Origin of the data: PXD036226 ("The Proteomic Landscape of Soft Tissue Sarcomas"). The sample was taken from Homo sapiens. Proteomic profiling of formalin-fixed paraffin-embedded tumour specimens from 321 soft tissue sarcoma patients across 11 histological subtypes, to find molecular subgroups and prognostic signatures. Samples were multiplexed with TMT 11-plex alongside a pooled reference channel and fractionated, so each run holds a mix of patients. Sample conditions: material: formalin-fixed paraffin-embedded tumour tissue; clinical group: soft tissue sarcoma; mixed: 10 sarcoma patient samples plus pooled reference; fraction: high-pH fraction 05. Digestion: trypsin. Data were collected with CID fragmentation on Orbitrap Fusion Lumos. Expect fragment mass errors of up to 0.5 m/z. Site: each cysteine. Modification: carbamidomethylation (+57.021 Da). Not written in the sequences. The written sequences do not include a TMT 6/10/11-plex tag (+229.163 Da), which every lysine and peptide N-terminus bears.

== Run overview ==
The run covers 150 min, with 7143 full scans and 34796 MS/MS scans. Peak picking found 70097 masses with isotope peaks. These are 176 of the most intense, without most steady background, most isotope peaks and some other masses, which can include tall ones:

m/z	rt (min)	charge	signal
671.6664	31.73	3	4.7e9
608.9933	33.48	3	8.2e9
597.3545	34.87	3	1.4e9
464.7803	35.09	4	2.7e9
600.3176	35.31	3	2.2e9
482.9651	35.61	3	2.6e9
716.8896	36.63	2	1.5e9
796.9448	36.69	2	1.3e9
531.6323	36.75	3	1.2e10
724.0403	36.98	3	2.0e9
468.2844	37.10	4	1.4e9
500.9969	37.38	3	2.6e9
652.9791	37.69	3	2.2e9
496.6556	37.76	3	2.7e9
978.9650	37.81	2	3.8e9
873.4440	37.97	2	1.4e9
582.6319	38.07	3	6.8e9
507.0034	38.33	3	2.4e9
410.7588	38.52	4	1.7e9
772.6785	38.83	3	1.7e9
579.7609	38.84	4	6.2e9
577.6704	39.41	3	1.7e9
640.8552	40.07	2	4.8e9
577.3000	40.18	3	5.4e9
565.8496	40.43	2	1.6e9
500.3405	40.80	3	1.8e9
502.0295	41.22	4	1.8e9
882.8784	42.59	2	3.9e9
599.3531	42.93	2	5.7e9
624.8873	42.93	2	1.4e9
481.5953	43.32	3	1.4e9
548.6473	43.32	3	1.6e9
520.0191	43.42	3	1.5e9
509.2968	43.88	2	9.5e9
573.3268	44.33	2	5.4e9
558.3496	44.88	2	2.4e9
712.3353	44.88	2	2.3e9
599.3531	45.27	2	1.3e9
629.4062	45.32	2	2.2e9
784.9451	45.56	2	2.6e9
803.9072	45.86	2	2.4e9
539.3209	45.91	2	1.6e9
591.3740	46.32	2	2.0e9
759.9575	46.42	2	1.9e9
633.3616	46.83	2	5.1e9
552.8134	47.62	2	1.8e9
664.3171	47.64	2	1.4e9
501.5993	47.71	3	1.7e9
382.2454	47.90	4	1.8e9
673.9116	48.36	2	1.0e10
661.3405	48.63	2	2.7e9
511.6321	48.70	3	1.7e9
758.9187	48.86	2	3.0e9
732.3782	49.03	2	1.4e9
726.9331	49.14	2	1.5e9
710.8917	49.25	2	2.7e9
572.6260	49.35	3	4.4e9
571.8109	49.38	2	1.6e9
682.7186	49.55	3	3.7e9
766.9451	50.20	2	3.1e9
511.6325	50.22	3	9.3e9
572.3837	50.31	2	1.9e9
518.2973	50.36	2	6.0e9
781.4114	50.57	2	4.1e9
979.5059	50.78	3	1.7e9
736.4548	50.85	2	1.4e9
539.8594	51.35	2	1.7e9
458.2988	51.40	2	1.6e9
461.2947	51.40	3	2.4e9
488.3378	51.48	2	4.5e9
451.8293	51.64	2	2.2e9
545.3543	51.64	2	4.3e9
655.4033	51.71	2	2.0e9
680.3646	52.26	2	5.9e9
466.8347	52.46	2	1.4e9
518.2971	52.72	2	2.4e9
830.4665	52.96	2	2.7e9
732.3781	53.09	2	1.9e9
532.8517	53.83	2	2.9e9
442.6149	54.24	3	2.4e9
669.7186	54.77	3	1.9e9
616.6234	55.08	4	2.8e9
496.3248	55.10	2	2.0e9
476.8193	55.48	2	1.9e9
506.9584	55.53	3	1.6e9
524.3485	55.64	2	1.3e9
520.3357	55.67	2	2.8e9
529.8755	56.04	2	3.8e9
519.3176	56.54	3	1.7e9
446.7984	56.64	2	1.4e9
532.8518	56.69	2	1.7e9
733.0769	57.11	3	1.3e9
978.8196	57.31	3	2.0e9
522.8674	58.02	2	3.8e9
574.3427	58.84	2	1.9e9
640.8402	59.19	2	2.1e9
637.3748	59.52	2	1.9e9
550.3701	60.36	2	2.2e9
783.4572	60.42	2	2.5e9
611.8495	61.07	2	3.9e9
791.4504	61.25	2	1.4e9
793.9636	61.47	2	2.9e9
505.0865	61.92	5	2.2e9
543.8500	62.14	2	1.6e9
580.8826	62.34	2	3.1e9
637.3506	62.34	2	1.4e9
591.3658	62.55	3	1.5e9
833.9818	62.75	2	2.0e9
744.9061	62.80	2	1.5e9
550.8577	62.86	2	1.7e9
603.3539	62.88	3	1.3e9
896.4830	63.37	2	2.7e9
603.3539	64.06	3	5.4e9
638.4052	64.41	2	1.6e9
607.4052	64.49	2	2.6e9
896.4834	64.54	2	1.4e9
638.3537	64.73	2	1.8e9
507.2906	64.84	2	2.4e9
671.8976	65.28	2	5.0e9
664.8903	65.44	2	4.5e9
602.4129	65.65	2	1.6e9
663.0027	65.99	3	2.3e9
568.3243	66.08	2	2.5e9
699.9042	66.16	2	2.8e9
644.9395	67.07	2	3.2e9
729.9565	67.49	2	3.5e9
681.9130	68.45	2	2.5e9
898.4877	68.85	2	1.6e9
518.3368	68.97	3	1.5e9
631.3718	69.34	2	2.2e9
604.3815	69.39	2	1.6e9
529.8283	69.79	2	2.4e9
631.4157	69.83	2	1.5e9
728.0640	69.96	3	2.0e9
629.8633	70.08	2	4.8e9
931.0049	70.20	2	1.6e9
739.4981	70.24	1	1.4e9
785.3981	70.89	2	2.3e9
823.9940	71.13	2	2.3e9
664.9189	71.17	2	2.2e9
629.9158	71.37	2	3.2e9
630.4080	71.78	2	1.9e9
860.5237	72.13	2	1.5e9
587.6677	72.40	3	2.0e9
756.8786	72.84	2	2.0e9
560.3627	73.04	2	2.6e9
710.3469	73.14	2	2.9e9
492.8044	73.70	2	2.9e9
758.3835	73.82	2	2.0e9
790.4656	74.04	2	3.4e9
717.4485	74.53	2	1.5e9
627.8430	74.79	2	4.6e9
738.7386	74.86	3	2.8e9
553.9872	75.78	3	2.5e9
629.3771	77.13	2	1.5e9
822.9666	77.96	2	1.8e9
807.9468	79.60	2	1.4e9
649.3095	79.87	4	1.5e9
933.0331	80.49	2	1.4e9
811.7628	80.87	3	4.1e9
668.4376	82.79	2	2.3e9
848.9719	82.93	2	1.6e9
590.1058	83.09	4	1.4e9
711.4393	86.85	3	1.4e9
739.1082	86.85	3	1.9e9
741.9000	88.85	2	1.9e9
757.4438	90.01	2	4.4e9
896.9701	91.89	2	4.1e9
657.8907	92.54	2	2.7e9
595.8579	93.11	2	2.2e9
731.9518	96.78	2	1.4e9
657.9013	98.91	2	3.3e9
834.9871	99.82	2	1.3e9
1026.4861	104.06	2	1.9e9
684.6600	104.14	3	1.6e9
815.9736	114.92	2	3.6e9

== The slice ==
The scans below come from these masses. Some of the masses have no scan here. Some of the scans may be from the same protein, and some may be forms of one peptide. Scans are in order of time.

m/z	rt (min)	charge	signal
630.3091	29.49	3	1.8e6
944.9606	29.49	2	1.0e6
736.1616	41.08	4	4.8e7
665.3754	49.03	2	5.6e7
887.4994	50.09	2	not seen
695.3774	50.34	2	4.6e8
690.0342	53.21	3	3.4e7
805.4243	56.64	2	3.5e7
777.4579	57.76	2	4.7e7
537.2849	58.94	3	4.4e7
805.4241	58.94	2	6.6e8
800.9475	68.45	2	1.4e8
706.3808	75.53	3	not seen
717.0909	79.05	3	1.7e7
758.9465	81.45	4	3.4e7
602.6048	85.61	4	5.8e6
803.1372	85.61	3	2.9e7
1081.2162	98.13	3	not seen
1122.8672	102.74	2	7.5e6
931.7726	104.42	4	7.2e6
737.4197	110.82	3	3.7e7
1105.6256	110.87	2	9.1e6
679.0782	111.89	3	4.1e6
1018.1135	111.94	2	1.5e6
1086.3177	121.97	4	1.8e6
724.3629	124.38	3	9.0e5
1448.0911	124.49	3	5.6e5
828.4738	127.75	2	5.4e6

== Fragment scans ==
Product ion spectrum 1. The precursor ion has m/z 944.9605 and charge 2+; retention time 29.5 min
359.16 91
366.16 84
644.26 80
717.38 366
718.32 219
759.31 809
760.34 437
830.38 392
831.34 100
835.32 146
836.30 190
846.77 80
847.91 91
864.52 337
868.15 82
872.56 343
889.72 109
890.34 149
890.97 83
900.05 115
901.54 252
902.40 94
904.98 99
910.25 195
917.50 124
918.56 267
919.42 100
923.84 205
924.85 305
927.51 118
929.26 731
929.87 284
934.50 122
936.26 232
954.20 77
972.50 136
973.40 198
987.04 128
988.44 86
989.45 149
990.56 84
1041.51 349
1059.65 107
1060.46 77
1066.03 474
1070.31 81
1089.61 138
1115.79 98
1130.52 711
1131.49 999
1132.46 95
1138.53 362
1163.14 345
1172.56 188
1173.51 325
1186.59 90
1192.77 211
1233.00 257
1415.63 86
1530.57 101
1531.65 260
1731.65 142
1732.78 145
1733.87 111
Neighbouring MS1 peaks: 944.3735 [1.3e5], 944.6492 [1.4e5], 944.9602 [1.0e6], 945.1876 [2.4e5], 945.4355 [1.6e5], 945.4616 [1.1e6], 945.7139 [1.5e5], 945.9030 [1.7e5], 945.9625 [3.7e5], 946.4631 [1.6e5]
Leading candidate: EGGGGGDAAAAEGGAGAAASR (probable, 90%)
Protein: Kinase suppressor of Ras 1 (KSR1, Q8IVT5)
Explained peaks: b7 at 759.31; y14 at 1130.52; b7 13C at 760.34; b8 at 830.38; y9 at 717.38; b9 at 901.54; p-H2O++ at 936.26; y9 13C at 718.32; b12 at 1172.56; b10 at 972.50; y11 at 917.50; y13 at 1059.65; y20 at 1530.57; b8 13C at 831.34; b9 13C at 902.40; b1 at 359.16; y12 at 988.44; b6 at 644.26; y13 13C at 1060.46

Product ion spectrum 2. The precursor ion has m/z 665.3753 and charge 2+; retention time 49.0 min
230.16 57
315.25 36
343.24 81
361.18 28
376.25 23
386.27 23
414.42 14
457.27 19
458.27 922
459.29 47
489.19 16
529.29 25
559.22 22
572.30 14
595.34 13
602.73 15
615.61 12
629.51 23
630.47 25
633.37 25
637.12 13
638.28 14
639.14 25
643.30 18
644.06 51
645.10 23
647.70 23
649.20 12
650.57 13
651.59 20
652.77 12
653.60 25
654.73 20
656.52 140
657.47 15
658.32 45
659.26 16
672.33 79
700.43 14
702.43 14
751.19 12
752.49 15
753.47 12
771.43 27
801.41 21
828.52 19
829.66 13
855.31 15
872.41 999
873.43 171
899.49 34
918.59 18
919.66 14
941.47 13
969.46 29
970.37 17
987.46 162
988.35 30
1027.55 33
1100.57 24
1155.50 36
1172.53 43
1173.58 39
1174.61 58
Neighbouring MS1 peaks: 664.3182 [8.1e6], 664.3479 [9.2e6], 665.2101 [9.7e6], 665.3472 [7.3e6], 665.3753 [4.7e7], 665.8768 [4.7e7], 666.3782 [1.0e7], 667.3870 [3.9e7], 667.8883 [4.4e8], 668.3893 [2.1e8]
Leading candidate: LDAELGAQQR (confident, 99%)
Protein: Synemin (SYNM, O15061)
Explained peaks: y8 at 872.41; b2 at 458.27; y8 13C at 873.43; y9 at 987.46; p-H2O++ at 656.52; b1 at 343.24; y6 at 672.33; b2 13C at 459.29; b4 at 658.32; b9 at 1155.50; a1 at 315.25; b7 at 899.49; b8 at 1027.55; y9 13C at 988.35; y9-H2O at 969.46; b5 at 771.43; a4 at 630.47; b3 at 529.29; y5 at 559.22; y7 at 801.41; y9-H2O 13C at 970.37; b4 13C at 659.26

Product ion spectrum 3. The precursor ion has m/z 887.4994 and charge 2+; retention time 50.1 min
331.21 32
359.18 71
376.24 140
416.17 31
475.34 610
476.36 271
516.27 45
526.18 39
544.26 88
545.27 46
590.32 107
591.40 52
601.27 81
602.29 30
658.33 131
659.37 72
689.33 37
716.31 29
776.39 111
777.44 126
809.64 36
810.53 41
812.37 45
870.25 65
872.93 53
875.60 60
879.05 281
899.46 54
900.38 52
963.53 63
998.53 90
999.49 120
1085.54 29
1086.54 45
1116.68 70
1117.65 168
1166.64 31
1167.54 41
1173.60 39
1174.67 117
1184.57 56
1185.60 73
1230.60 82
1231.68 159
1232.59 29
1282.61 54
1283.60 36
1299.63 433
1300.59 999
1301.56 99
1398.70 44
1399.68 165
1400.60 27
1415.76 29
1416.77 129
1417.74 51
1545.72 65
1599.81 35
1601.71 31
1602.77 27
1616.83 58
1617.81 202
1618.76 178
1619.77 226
Leading candidate: EGQGGPGSVSVDVK (confident, 99%)
Protein: Synemin (SYNM, O15061)
Explained peaks: y2 at 475.34; b12 at 1299.63; y1 at 376.24; b5 at 658.33; y5 at 776.39; y3 at 590.32; b9 at 998.53; b3 at 544.26; y11 at 1230.60; b4 at 601.27; b5 13C at 659.37; y9 at 1116.68; y6 at 875.60; b11 at 1184.57; b12-NH3 at 1282.61; b8 at 899.46; y3 13C at 591.40; b7 at 812.37; a3 at 516.27; b11-NH3 at 1167.54; y10 at 1173.60; b3-H2O at 526.18; y4 at 689.33; b12-NH3 13C at 1283.60; a1 at 331.21; b2 at 416.17; b11-H2O at 1166.64; b4 13C at 602.29; b10 at 1085.54; y13 at 1415.76

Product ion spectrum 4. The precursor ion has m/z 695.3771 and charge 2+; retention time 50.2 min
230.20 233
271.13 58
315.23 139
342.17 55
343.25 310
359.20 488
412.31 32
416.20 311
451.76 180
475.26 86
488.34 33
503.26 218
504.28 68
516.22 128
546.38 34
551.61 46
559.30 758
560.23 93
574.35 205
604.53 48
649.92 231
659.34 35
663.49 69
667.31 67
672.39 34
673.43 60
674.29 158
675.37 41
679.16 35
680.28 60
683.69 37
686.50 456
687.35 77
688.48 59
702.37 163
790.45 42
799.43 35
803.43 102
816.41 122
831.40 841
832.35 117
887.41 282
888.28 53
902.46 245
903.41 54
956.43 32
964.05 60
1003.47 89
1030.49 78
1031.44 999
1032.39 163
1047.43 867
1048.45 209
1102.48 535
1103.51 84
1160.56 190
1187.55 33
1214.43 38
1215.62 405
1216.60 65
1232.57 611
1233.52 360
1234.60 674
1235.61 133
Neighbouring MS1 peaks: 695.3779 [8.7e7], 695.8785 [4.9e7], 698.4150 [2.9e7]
Leading candidate: LCAQEAEALR (confident, 99%)
Protein: Synemin (SYNM, O15061)
Explained peaks: b7 at 1031.44; y9 at 1047.43; b5 at 831.40; y5 at 559.30; b8 at 1102.48; y3 at 359.20; p-H2O++ at 686.50; b9 at 1215.62; b1 at 343.25; y8 at 887.41; b6 at 902.46; b2 at 503.26; y9 13C at 1048.45; b3 at 574.35; b4 at 702.37; b7 13C at 1032.39; a4 at 674.29; a1 at 315.23; y7 at 816.41; b5 13C at 832.35; a5 at 803.43; y5 13C at 560.23; a7 at 1003.47; a2 at 475.26; b8 13C at 1103.51; y9-NH3 at 1030.49; b2 13C at 504.28; b9 13C at 1216.60; y3-NH3 at 342.17; b6 13C at 903.41; y8 13C at 888.28; y7-NH3 at 799.43; a3 at 546.38; a9 at 1187.55; y4 at 488.34

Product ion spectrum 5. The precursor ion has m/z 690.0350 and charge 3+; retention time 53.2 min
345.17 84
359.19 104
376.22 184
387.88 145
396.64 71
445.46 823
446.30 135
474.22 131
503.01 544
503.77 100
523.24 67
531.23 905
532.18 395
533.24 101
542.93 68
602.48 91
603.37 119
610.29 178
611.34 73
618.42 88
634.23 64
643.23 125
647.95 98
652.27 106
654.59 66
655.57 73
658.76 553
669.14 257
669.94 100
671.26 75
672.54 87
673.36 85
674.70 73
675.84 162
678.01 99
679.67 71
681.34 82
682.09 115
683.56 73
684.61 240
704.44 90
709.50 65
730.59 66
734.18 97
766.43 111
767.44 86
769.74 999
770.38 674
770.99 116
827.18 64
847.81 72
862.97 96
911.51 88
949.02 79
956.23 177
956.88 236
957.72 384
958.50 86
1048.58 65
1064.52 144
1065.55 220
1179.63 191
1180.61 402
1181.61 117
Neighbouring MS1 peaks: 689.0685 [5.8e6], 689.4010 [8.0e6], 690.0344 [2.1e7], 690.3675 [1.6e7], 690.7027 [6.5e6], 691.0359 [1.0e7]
Leading candidate: DADSRN[Deamidated]DQAVGVSFK (probable, 90%); DADSRNDQ[Deamidated]AVGVSFK (unlikely, 5%)
The site of the modification is ambiguous.
Protein: Synemin (SYNM, O15061)
Explained peaks, taking the likeliest candidate: y12++ at 769.74; b3 at 531.23; b6++ at 445.46; b7++ at 503.01; b3 13C at 532.18; y9 at 1179.63; y1 at 376.22; y3 at 610.29; b5++ at 387.88; y8 at 1064.52; y5 at 766.43; b10++ at 652.27; y1-NH3 at 359.19; y10++ at 647.95; b9++ at 602.48; b1 at 345.17; b11-H2O++ at 671.26; y3 13C at 611.34; y2 at 523.24; y4 at 709.50; y13++ at 827.18

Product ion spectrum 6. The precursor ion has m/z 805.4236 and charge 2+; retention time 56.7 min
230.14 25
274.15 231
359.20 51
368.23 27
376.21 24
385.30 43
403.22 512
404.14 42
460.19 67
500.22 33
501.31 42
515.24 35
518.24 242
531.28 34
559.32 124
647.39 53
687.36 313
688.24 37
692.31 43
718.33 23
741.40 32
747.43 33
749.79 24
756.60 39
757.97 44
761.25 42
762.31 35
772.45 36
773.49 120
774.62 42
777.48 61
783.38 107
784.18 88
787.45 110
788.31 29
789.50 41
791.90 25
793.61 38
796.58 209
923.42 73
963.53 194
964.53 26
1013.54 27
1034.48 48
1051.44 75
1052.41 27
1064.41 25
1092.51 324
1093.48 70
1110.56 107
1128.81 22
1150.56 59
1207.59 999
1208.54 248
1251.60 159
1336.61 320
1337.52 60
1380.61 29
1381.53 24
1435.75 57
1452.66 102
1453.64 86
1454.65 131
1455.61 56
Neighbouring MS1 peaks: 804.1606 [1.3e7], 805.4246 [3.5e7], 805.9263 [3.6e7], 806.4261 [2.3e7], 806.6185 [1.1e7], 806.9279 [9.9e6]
Leading candidate: ETVQLYEDEVR (confident, 99%)
Protein: Synemin (SYNM, O15061)
Explained peaks: b8 at 1207.59; y3 at 403.22; b7 at 1092.51; b9 at 1336.61; b4 at 687.36; b8 13C at 1208.54; y4 at 518.24; y2 at 274.15; p-H2O++ at 796.58; b6 at 963.53; y10 at 1251.60; b3 at 559.32; b5-NH3 at 783.38; y8 at 1051.44; y7 at 923.42; b7 13C at 1093.48; b2 at 460.19; b9 13C at 1337.52; y9 at 1150.56; b10 at 1435.75; y5 at 647.39; b1 at 359.20; y8-NH3 at 1034.48; y3-H2O at 385.30; y3 13C at 404.14; b4 13C at 688.24; a5 at 772.45; a3 at 531.28; y4-H2O at 500.22; y8 13C at 1052.41; b6 13C at 964.53

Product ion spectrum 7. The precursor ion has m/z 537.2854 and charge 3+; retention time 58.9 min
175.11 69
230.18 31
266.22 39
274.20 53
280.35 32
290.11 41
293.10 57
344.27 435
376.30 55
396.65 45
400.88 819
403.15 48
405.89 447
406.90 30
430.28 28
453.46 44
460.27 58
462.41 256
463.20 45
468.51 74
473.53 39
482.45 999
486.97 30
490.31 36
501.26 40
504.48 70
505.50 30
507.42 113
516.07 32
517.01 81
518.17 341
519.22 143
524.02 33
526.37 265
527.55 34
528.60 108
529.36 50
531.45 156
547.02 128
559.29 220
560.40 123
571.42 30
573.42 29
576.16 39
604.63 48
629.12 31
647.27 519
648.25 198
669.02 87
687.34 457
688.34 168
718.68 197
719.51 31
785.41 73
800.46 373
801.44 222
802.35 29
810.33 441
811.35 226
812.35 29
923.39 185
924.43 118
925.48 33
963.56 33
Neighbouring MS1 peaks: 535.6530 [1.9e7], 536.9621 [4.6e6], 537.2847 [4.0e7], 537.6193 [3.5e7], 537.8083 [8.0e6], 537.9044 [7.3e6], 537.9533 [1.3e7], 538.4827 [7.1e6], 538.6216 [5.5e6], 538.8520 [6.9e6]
The same neutral mass as scan 6, in a different charge state, but 2 min later. Shared peaks include scan 6's b3, b4, b6, y2, y3, y4, y5 and y7.
Leading candidate: ETVQLYEDEVR (confident, 99%)
Protein: Synemin (SYNM, O15061)
Explained peaks: b6++ at 482.45; b5++ at 400.88; y5 at 647.27; b4 at 687.34; y6++ at 405.89; y6 at 810.33; b4++ at 344.27; b5 at 800.46; y4 at 518.17; y8++ at 526.37; y7++ at 462.41; y6 13C at 811.35; b5 13C at 801.44; b3 at 559.29; y5 13C at 648.25; b10++ at 718.68; y7 at 923.39; b4 13C at 688.34; y4 13C at 519.22; b7++ at 547.02; y7 13C at 924.43; b9++ at 669.02; y1 at 175.11; b2 at 460.27; y2 at 274.20; y3 at 403.15; b6 at 963.56

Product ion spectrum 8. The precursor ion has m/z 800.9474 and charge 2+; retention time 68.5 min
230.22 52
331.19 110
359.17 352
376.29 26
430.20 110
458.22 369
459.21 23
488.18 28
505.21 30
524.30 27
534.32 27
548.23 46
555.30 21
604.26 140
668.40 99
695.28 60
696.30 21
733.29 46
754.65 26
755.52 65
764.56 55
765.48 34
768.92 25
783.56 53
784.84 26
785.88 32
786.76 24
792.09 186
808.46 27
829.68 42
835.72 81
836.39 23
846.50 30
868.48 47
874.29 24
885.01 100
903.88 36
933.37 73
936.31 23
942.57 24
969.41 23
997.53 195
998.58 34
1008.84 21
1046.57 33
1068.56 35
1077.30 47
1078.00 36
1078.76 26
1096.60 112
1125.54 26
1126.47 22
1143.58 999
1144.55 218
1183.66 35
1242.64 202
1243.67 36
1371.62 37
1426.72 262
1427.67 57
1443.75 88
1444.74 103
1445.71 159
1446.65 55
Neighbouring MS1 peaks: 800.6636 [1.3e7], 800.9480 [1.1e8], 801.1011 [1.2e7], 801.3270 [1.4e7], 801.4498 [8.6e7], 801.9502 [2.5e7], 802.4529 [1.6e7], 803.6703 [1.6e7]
Leading candidate: EVPISLEVSQDR (confident, 99%)
Protein: Synemin (SYNM, O15061)
Explained peaks: y10 at 1143.58; b2 at 458.22; b1 at 359.17; b11 at 1426.72; y10 13C at 1144.55; y11 at 1242.64; b7 at 997.53; p-H2O++ at 792.09; y5 at 604.26; b8 at 1096.60; a1 at 331.19; a2 at 430.20; b4 at 668.40; y8 at 933.37; b5 at 755.52; b11 13C at 1427.67; b6 at 868.48; y6 at 733.29; y11 13C at 1243.67; b9 at 1183.66; b7 13C at 998.58; y9 at 1046.57; y7 at 846.50; y4 at 505.21; y4-NH3 at 488.18; y10-H2O at 1125.54; b2 13C at 459.21; b3 at 555.30

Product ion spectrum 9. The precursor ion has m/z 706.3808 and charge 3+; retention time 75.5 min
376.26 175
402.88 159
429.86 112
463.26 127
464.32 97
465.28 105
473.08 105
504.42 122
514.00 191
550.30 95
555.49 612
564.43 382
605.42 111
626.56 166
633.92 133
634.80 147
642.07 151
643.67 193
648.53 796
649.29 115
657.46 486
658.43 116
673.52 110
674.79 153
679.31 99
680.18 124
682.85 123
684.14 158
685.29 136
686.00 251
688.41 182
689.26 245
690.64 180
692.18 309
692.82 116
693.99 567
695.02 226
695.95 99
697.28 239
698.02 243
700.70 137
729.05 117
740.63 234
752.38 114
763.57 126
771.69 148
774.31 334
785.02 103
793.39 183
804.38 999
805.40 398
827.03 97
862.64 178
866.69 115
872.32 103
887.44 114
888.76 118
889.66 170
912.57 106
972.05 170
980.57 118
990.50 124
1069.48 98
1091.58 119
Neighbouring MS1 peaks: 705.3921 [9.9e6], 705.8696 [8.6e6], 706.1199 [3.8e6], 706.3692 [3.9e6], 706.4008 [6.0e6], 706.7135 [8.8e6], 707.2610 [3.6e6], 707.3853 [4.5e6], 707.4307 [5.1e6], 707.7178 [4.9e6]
Leading candidate: DHLGFQVTWPDESK (confident, 99%)
Protein: Carboxypeptidase N subunit 2 (CPN2, P22792)
Explained peaks: y5 at 804.38; b9-H2O++ at 648.53; b8-H2O++ at 555.49; b9++ at 657.46; y5 13C at 805.40; b8++ at 564.43; b7++ at 514.00; y1 at 376.26; p-H2O+++ at 700.70; y2 at 463.26; b11++ at 763.57; y6 at 990.50; y7 at 1091.58

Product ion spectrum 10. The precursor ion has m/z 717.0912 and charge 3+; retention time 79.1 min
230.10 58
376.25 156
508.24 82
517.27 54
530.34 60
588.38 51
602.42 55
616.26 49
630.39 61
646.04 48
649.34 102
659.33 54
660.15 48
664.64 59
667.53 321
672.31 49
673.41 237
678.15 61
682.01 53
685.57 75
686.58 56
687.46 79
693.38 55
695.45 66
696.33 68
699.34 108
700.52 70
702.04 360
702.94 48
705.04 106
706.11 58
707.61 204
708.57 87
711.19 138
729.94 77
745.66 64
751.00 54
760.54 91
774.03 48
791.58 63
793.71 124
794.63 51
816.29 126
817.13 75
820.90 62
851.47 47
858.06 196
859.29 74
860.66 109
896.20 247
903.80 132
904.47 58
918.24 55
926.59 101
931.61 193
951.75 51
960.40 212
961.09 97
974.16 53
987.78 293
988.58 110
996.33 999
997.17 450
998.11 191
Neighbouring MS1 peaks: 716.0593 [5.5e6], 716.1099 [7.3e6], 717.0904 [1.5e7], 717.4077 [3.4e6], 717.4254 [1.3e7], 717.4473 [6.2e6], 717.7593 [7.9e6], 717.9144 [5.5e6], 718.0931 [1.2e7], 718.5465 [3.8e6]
Leading candidate: EASLGE[Methyl]ASKLQQFLR (unlikely, 35%)
Protein: Spectrin beta chain, non-erythrocytic 1 (SPTBN1, Q01082), if the peptide is right
Explained peaks: y14++ at 896.20; b9++ or y5-H2O at 673.41; b12++ at 858.06; b13++ at 931.61; p-H2O+++ at 711.19; y13++ at 860.66; y11++ at 760.54; b5 at 687.46; b10++ at 729.94; b4 at 630.39; b3 at 517.27

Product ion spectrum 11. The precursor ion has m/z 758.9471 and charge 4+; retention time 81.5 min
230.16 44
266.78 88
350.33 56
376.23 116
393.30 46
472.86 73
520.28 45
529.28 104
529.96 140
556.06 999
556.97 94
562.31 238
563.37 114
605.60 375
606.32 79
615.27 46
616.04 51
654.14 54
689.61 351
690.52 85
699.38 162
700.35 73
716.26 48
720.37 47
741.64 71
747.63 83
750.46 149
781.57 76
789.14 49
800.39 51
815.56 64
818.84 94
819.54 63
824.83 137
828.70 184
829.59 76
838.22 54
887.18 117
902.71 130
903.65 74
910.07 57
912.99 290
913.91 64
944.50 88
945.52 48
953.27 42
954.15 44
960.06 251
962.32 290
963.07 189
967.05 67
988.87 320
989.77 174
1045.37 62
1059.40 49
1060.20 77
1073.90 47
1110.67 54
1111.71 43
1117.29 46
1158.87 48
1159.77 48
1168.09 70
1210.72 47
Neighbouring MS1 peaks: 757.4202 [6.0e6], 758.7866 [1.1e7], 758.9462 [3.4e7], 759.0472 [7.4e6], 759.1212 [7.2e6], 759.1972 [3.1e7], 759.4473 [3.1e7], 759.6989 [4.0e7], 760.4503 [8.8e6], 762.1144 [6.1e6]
Leading candidate: VVKPLDVPAPSLEGDLGSTHWK (confident, 99%)
Protein: Synemin (SYNM, O15061)
Explained peaks: b6++ at 556.06; b7++ at 605.60; b9++ at 689.61; b15++ at 988.87; y16++ at 962.32; y2 at 562.31; y13++ at 828.70; y3 at 699.38; b13++ at 902.71; y1 at 376.23; y2 13C at 563.37; y7++ at 529.28; y6 at 944.50; b11++ at 781.57; y6++ at 472.86; y3 13C at 700.35; y3++ at 350.33; b12++ at 838.22; b6 at 1110.67; y4 at 800.39; y6 13C at 945.52; y9++ at 615.27; b18++ at 1117.29; b3++ at 393.30; b6 13C at 1111.71

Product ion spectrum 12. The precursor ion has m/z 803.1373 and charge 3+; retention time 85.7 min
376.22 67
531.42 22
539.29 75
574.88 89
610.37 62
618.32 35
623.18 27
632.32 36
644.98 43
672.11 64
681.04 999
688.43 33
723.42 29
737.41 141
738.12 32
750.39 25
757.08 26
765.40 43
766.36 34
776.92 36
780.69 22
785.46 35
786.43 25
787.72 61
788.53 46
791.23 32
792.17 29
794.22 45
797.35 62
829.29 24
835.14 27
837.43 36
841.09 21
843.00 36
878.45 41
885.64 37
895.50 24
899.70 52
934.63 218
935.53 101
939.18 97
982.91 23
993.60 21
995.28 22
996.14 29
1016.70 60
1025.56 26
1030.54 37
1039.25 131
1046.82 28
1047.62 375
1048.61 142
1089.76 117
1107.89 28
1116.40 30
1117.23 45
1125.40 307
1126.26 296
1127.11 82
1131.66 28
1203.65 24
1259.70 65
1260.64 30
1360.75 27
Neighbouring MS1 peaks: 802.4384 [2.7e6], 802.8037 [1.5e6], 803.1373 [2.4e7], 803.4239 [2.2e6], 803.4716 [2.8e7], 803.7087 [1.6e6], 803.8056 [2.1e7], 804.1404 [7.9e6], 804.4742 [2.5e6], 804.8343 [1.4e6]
Leading candidate: TSLSFLNRPDLPNLAYK (confident, 99%)
Protein: Palmitoyl-protein thioesterase ABHD10, mitochondrial (ABHD10, Q9NUJ1)
Explained peaks: b10++ at 681.04; y7 at 1047.62; y6 at 934.63; y7 13C at 1048.61; b11++ or a5 at 737.41; y16++ at 1039.25; y6 13C at 935.53; y14++ at 939.18; b8++ at 574.88; y2 at 539.29; y1 at 376.22; y9 at 1259.70; y3 at 610.37; b16++ at 1016.70; b6 at 878.45; y5 at 837.43; b13++ at 843.00; b4 at 618.32; y9 13C at 1260.64; y4 at 723.42; b8-NH3 at 1131.66; b10 at 1360.75; y13++ at 895.50; b3 at 531.42

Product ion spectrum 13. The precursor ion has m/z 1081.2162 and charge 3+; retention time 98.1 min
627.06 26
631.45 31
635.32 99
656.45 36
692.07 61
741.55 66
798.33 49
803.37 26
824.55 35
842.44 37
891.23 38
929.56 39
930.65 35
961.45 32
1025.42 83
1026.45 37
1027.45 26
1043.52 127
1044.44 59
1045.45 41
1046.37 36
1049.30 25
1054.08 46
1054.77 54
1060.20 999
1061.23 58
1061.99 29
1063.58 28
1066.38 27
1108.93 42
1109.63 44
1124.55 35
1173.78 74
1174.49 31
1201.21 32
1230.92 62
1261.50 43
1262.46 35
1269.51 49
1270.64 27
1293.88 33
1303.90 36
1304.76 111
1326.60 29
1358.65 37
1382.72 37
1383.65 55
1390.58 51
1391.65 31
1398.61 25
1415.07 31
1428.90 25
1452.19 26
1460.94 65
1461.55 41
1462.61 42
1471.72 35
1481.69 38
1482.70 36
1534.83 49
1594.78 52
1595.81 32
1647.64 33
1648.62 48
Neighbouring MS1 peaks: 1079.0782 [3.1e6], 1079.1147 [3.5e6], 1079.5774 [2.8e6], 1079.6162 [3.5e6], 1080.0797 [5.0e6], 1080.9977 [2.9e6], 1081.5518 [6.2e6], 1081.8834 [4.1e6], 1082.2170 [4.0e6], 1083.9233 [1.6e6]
Leading candidate: ALLEGESNPEIVIWAEHVENM[Oxidation]PSEFR (confident, 99%)
Protein: Synemin (SYNM, O15061)
Explained peaks: b8 at 1043.52; y5 at 635.32; y8 at 1025.42; b8 13C at 1044.44; b13 at 1594.78; y11 at 1390.58; y10 at 1261.50; y12 at 1461.55; b7 at 929.56; b12 at 1481.69; b6 at 842.44; b11 at 1382.72; b4 at 656.45; b12 13C at 1482.70; y10 13C at 1262.46; y9 at 1124.55; y13 at 1647.64; b13 13C at 1595.81; y11 13C at 1391.65

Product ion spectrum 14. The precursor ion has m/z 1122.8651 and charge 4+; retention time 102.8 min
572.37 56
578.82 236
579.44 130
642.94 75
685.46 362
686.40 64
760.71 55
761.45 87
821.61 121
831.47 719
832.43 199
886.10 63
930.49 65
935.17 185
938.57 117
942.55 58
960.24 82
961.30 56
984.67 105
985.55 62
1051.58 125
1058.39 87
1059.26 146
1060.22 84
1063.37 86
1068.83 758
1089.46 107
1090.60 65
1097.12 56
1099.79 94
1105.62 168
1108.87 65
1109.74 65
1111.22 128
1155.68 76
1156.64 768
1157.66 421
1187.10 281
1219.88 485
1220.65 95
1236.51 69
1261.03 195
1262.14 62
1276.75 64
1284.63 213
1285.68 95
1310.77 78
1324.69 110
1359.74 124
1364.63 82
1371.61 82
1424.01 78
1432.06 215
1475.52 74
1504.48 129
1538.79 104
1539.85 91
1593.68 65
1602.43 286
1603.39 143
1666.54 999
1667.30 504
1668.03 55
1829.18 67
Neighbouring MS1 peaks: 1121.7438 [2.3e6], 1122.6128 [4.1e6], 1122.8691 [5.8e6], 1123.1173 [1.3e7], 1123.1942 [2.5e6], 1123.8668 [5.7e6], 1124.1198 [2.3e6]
Leading candidate: ASAILPGVLGSETLSNEVFQESEEEKQPEVPSSLAK picked at isotope +1 (probable, 85%); ASAILPGVLGSETLSNEVFQ[Deamidated]ESEEEKQPEVPSSLAK (unlikely, 10%)
The extra dalton could be deamidation or an isotope peak.
Protein: Protein Niban 1 (NIBAN1, Q9BZQ8)
Explained peaks, taking the likeliest candidate: b27++ at 1666.54; y9 at 1156.64; y6 at 831.47; y9 13C at 1157.66; b5 at 685.46; b26++ at 1602.43; y17++ or b21++ at 1187.10; y9++ at 578.82; y21++ at 1432.06; y10 at 1284.63; y6 13C at 832.43; y18++ at 1261.03; b17++ at 935.17; b9 at 1051.58; y11++ at 821.61; b8 at 938.57; b12 at 1324.69; b18++ at 984.67; b14 at 1538.79; y10 13C at 1285.68; b14 13C at 1539.85; b19++ or y15++ at 1058.39; y10++ at 642.94; y22++ at 1475.52; b30++ at 1829.18; y7 at 930.49; b5 13C at 686.40; y12++ at 886.10; b4 at 572.37

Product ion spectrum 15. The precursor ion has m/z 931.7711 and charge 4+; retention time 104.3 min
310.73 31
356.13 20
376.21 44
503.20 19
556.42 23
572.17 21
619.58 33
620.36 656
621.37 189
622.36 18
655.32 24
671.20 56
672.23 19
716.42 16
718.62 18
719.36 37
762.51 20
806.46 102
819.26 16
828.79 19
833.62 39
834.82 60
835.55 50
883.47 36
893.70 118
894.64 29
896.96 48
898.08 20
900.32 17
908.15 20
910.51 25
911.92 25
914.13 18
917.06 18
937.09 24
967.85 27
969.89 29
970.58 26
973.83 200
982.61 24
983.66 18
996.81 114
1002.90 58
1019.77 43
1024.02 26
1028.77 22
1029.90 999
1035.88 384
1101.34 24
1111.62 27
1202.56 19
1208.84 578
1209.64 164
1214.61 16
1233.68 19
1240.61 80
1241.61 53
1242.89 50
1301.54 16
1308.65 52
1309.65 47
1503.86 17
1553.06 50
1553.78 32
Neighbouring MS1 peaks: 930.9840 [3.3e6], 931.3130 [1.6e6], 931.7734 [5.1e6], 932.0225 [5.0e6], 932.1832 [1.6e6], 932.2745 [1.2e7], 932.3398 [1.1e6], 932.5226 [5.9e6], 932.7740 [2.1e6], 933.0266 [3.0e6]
Leading candidate: VVNVEIVEEPVSYVSGEKPEEFSVPFK (confident, 99%)
Protein: Synemin (SYNM, O15061)
Explained peaks: b17++ at 1029.90; y3 at 620.36; b18++ at 1208.84; y3 13C at 621.37; b14++ at 893.70; y5 at 806.46; b9 at 1240.61; b9 13C at 1241.61; y9 at 1308.65; b24++ at 1553.06; y18++ at 1242.89; y1 at 376.21; y14++ at 1019.77; y10++ at 833.62; y4 at 719.36; b6 at 883.47; y3++ at 310.73; y13++ at 969.89; b8 at 1111.62; b15++ at 937.09; y15++ at 1101.34; b7 at 982.61; b7 13C at 983.66

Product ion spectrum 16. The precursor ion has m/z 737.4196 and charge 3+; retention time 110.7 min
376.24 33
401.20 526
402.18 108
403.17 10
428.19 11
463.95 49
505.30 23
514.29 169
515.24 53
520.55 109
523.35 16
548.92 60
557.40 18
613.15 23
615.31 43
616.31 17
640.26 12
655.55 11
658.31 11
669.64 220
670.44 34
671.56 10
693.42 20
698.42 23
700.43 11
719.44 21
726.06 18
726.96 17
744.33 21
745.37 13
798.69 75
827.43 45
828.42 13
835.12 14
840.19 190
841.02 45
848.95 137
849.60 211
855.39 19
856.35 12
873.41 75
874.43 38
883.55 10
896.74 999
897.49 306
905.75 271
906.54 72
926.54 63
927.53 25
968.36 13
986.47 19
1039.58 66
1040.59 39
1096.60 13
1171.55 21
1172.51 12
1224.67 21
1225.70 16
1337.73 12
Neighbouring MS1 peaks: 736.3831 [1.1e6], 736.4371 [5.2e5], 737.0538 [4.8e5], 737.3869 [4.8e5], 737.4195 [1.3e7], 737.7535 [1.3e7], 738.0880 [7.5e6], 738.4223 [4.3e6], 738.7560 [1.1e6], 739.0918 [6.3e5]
Leading candidate: QQLVEVIGQLEETLPER (confident, 99%)
Protein: Synemin (SYNM, O15061)
Explained peaks: b14-H2O++ at 896.74; y3 at 401.20; b14++ at 905.75; b10++ at 669.64; b13-H2O++ at 840.19; y4 at 514.29; b13++ at 848.95; b7++ at 520.55; y3 13C at 402.18; y7 at 873.41; b12++ at 798.69; b7 at 1039.58; b6 at 926.54; y4 13C at 515.24; b5 at 827.43; y5 at 615.31; b7 13C at 1040.59; y7 13C at 874.43; b6 13C at 927.53; b4 at 698.42; b9 at 1224.67; y10 at 1171.55; y6 at 744.33; y8 at 986.47; y5 13C at 616.31; b9 13C at 1225.70; b5 13C at 828.42; y6 13C at 745.37; y10 13C at 1172.51

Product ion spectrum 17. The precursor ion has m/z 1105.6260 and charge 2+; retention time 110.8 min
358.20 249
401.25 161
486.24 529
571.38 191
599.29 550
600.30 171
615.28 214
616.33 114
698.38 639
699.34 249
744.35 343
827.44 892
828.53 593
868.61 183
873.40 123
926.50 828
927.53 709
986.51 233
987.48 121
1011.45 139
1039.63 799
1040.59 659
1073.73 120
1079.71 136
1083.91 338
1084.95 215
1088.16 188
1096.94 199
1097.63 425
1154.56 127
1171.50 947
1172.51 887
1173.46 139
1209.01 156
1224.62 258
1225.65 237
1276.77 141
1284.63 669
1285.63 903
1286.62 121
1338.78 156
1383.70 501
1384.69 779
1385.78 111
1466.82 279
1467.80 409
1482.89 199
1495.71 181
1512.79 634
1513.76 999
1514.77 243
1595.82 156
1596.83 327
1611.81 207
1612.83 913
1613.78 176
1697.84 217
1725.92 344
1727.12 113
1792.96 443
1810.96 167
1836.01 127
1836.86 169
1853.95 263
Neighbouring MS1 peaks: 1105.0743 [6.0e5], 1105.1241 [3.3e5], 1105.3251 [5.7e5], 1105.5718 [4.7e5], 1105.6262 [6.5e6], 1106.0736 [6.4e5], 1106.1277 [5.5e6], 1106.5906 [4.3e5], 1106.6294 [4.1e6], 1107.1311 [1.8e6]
Same neutral mass as scan 16, in a different charge state and at about the same time. Shared peaks include that scan's b7, b9, y3, y5, y6, y7, y8 and y10.
Leading candidate: QQLVEVIGQLEETLPER (confident, 99%)
Protein: Synemin (SYNM, O15061)
Explained peaks: y10 at 1171.50; b5 at 827.44; y10 13C at 1172.51; b6 at 926.50; b7 at 1039.63; y11 at 1284.63; b7 13C at 1040.59; b4 at 698.38; y13 at 1512.79; b5 13C at 828.53; b3 at 599.29; b2 at 486.24; y12 at 1383.70; b14-NH3 at 1792.96; y6 at 744.35; b11 at 1466.82; b9 at 1224.62; b1 at 358.20; b4 13C at 699.34; b9 13C at 1225.65; y8 at 986.51; y5 at 615.28; y14 at 1611.81; a3 at 571.38; y13-NH3 at 1495.71; b3 13C at 600.30; y16-NH3 13C at 1836.86; y3 at 401.25; b12 at 1595.82; y16-NH3 at 1836.01; y10-NH3 at 1154.56; y7 at 873.40; y8 13C at 987.48; y5 13C at 616.33

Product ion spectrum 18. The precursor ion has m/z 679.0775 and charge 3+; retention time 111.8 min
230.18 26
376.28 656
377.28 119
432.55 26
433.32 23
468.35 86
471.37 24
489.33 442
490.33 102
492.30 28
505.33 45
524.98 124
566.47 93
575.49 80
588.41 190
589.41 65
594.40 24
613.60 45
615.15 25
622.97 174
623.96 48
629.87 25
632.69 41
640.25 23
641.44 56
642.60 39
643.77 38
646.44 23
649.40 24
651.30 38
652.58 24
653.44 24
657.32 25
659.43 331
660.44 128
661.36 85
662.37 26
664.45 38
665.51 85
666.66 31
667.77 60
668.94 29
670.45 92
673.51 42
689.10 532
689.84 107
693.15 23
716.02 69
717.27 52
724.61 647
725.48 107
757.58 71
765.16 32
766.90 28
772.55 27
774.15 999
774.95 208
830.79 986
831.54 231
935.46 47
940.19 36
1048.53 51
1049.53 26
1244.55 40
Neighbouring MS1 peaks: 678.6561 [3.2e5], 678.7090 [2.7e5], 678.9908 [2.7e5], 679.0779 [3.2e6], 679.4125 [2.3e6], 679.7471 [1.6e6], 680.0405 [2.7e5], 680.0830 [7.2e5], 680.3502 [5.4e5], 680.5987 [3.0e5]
Leading candidate: FDPQFALTNIAVLK (confident, 99%)
Protein: HLA class II histocompatibility antigen, DQ alpha 1 chain (HLA-DQA1, P01909)
Explained peaks: b12++ at 774.15; b13++ at 830.79; y1 at 376.28; b11++ at 724.61; b10++ at 689.10; y2 at 489.33; y4 at 659.43; y3 at 588.41; y4 13C at 660.44; b7++ at 524.98; y2 13C at 490.33; b8-H2O++ at 566.47; b6++ at 468.35; b8++ at 575.49; y4-H2O at 641.44; b4 at 717.27; b7 at 1048.53; b6 at 935.46; b2 at 492.30; b7 13C at 1049.53; y2-H2O at 471.37

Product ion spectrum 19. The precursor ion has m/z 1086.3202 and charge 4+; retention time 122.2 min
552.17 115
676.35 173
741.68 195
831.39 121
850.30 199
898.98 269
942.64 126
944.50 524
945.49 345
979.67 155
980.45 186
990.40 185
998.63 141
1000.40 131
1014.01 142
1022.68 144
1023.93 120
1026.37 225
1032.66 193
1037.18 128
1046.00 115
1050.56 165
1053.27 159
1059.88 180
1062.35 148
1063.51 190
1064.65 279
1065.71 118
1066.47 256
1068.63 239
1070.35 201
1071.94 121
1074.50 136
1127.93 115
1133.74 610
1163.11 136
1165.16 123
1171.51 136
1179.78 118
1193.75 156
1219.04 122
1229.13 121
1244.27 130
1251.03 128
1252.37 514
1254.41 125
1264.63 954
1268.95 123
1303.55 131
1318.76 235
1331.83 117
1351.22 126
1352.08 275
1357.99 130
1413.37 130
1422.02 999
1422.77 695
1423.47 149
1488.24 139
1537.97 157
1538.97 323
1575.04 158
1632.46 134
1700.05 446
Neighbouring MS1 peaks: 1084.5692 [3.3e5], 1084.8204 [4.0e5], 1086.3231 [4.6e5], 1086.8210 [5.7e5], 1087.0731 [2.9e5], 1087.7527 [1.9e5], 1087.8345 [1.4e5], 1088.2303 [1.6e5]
Leading candidate: N[Deamidated]GSITQIPILTMPNDDITHPIPDLTGYITEGQIYVDR picked at isotope +1 (likely, 65%)
Protein: V-type proton ATPase subunit B, brain isoform (ATP6V1B2, P21281), if the peptide is right
Explained peaks: y25++ at 1422.02; b7 at 944.50; b7 13C at 945.49; y7 at 850.30; y9-NH3 or y28+++ at 1063.51; b27++ at 1575.04; y27++ at 1537.97; y10 at 1193.75; y8 at 979.67; b23++ at 1357.99; b6 at 831.39; y4 at 552.17

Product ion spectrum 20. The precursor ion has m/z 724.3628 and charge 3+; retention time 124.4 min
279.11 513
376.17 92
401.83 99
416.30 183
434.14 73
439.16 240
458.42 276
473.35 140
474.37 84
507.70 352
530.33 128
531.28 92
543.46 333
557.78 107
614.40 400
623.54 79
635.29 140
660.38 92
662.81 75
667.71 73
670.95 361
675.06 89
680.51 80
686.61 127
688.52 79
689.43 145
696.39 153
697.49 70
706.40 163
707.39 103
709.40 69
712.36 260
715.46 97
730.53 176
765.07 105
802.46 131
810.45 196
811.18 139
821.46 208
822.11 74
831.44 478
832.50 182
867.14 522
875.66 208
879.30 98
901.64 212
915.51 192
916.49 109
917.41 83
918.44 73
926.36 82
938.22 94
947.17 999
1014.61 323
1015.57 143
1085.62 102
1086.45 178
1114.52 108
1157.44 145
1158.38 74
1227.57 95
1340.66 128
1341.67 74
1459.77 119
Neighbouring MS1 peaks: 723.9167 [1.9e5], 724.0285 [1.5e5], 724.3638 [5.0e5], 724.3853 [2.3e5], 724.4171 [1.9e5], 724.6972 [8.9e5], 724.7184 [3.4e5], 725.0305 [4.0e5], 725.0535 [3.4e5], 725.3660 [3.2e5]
Leading candidate: TFPNLLVACDVCLCPY (confident, 99%)
Protein: Delta-aminolevulinic acid dehydratase (ALAD, P13716)
Explained peaks: b14++ at 947.17; b13++ at 867.14; y2 at 279.11; b9-H2O++ at 614.40; b8++ at 543.46; b7 at 1014.61; b6++ at 458.42; y5 at 712.36; y3 at 439.16; b12++ at 810.45; b6 at 915.51; y8 at 1086.45; b11++ at 730.53; b4 at 689.43; y9 at 1157.44; b7 13C at 1015.57; b5 at 802.46; b11 at 1459.77; b6 13C at 916.49; b8 at 1085.62; y7 at 926.36; b9++ at 623.54; y9 13C at 1158.38

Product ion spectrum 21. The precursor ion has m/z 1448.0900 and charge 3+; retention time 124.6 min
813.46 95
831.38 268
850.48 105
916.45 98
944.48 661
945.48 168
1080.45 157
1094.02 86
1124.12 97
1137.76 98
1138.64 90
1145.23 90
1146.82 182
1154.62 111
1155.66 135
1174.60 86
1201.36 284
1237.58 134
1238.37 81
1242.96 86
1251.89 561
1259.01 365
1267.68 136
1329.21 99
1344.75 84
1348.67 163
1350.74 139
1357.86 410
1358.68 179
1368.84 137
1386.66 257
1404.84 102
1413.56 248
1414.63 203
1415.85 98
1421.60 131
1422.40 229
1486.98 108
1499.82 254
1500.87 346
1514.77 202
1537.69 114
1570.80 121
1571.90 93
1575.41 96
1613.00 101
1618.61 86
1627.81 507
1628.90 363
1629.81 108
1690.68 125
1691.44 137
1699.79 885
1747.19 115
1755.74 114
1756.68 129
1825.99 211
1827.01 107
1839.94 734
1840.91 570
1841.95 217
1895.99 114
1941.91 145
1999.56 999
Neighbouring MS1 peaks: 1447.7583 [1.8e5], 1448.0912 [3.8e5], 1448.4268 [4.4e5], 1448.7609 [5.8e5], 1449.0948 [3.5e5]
Leading candidate: N[Deamidated]GSITQIPILTMPNDDITHPIPDLTGYITEGQIYVDR picked at isotope +1 (likely, 65%); N[Deamidated]GSITQIPILTMPN[Deamidated]DDITHPIPDLTGYITEGQIYVDR (unlikely, 15%); NGSITQ[Deamidated]IPILTMPNDDITHPIPDLTGYITEGQIYVDR picked at isotope +1 (unlikely, 5%)
Protein: V-type proton ATPase subunit B, brain isoform (ATP6V1B2, P21281)
Explained peaks, taking the likeliest candidate: y30++ at 1699.79; y16 at 1839.94; b7 at 944.48; y16 13C at 1840.91; b21++ at 1251.89; y14 at 1627.81; b23++ at 1357.86; y22++ at 1259.01; y14 13C at 1628.90; y21++ at 1201.36; b6 at 831.38; b12 at 1499.82; b15 at 1825.99; y13 at 1514.77; b19++ at 1146.82; b7 13C at 945.48; b23-H2O++ at 1348.67; y9 at 1080.45; b11-H2O at 1350.74; b11 at 1368.84; b10 at 1267.68; y25++ at 1421.60; y31++ at 1755.74; y27++ at 1537.69; b9 at 1154.62; b15 13C at 1827.01; y7 at 850.48; b6-H2O at 813.46; y19++ at 1094.02

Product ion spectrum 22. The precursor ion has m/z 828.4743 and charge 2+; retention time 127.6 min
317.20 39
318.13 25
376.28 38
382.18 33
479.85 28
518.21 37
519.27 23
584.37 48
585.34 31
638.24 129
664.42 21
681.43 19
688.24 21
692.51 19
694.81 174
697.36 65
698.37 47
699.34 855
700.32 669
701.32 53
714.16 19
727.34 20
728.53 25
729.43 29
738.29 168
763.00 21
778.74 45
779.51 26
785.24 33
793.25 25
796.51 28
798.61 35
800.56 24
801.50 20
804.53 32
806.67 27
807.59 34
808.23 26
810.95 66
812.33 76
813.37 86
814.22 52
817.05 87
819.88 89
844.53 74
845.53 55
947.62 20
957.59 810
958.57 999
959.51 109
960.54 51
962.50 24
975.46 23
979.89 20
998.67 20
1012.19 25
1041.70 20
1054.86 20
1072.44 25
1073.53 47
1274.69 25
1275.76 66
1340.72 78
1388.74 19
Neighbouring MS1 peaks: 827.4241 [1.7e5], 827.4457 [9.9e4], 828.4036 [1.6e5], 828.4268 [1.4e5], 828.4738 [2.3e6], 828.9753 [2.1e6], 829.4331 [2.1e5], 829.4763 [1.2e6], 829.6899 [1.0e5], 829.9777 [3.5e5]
Leading candidate: SPGIIFIPGYLSY (confident, 99%)
Protein: Palmitoyl-protein thioesterase ABHD10, mitochondrial (ABHD10, Q9NUJ1)
Explained peaks: y6 at 699.34; b7 at 957.59; y8 at 959.51; y7 at 812.33; b6 at 844.53; b5 at 697.36; y8 13C at 960.54; b4 at 584.37; b1 at 317.20; y3 at 382.18; b10 at 1274.69

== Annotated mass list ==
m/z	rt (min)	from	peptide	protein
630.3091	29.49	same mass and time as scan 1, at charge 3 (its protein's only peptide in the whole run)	EGGGGGDAAAAEGGAGAAASR	KSR1 (rests on one peptide)
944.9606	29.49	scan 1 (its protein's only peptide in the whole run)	EGGGGGDAAAAEGGAGAAASR	KSR1 (rests on one peptide)
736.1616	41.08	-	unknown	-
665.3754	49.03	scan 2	LDAELGAQQR	SYNM
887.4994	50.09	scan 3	EGQGGPGSVSVDVK	SYNM
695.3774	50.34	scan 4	LCAQEAEALR	SYNM
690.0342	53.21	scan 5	DADSRN[Deamidated]DQAVGVSFK (site uncertain)	SYNM
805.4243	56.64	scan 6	ETVQLYEDEVR	SYNM
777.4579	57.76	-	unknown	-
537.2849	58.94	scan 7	ETVQLYEDEVR	SYNM
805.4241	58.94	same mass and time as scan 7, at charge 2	ETVQLYEDEVR	SYNM
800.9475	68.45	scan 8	EVPISLEVSQDR	SYNM
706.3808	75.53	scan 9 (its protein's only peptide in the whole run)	DHLGFQVTWPDESK	CPN2 (rests on one peptide)
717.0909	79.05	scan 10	EASLGE[Methyl]ASKLQQFLR (only a guess)	SPTBN1, if the peptide is right
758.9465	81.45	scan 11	VVKPLDVPAPSLEGDLGSTHWK	SYNM
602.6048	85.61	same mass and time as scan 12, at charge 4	TSLSFLNRPDLPNLAYK	ABHD10
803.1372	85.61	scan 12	TSLSFLNRPDLPNLAYK	ABHD10
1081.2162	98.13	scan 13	ALLEGESNPEIVIWAEHVENM[Oxidation]PSEFR	SYNM
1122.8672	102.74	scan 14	ASAILPGVLGSETLSNEVFQESEEEKQPEVPSSLAK picked at isotope +1	NIBAN1
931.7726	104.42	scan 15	VVNVEIVEEPVSYVSGEKPEEFSVPFK	SYNM
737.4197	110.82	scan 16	QQLVEVIGQLEETLPER	SYNM
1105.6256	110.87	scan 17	QQLVEVIGQLEETLPER	SYNM
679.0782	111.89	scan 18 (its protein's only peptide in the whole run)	FDPQFALTNIAVLK	HLA-DQA1 (rests on one peptide)
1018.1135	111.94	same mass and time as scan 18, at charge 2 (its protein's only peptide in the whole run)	FDPQFALTNIAVLK	HLA-DQA1 (rests on one peptide)
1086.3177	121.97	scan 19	N[Deamidated]GSITQIPILTMPNDDITHPIPDLTGYITEGQIYVDR picked at isotope +1 (uncertain)	ATP6V1B2, if the peptide is right
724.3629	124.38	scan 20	TFPNLLVACDVCLCPY	ALAD
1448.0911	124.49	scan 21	N[Deamidated]GSITQIPILTMPNDDITHPIPDLTGYITEGQIYVDR picked at isotope +1 (modification uncertain)	ATP6V1B2
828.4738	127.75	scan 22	SPGIIFIPGYLSY	ABHD10

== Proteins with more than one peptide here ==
- Scans 2, 3, 4, 5, 6, 7, 8, 11, 13, 15, 16 and 17: 10 peptides of Synemin (SYNM, O15061). These scans cover residues 109-118, 197-207, 229-238, 313-338, 576-587, 743-769, 887-908, 947-963, 974-987 and 1492-1506 of its 1565 residues.
- Scans 12 and 22: 2 peptides of Palmitoyl-protein thioesterase ABHD10, mitochondrial (ABHD10, Q9NUJ1). These scans cover residues 53-69 and 75-87 of its 306 residues.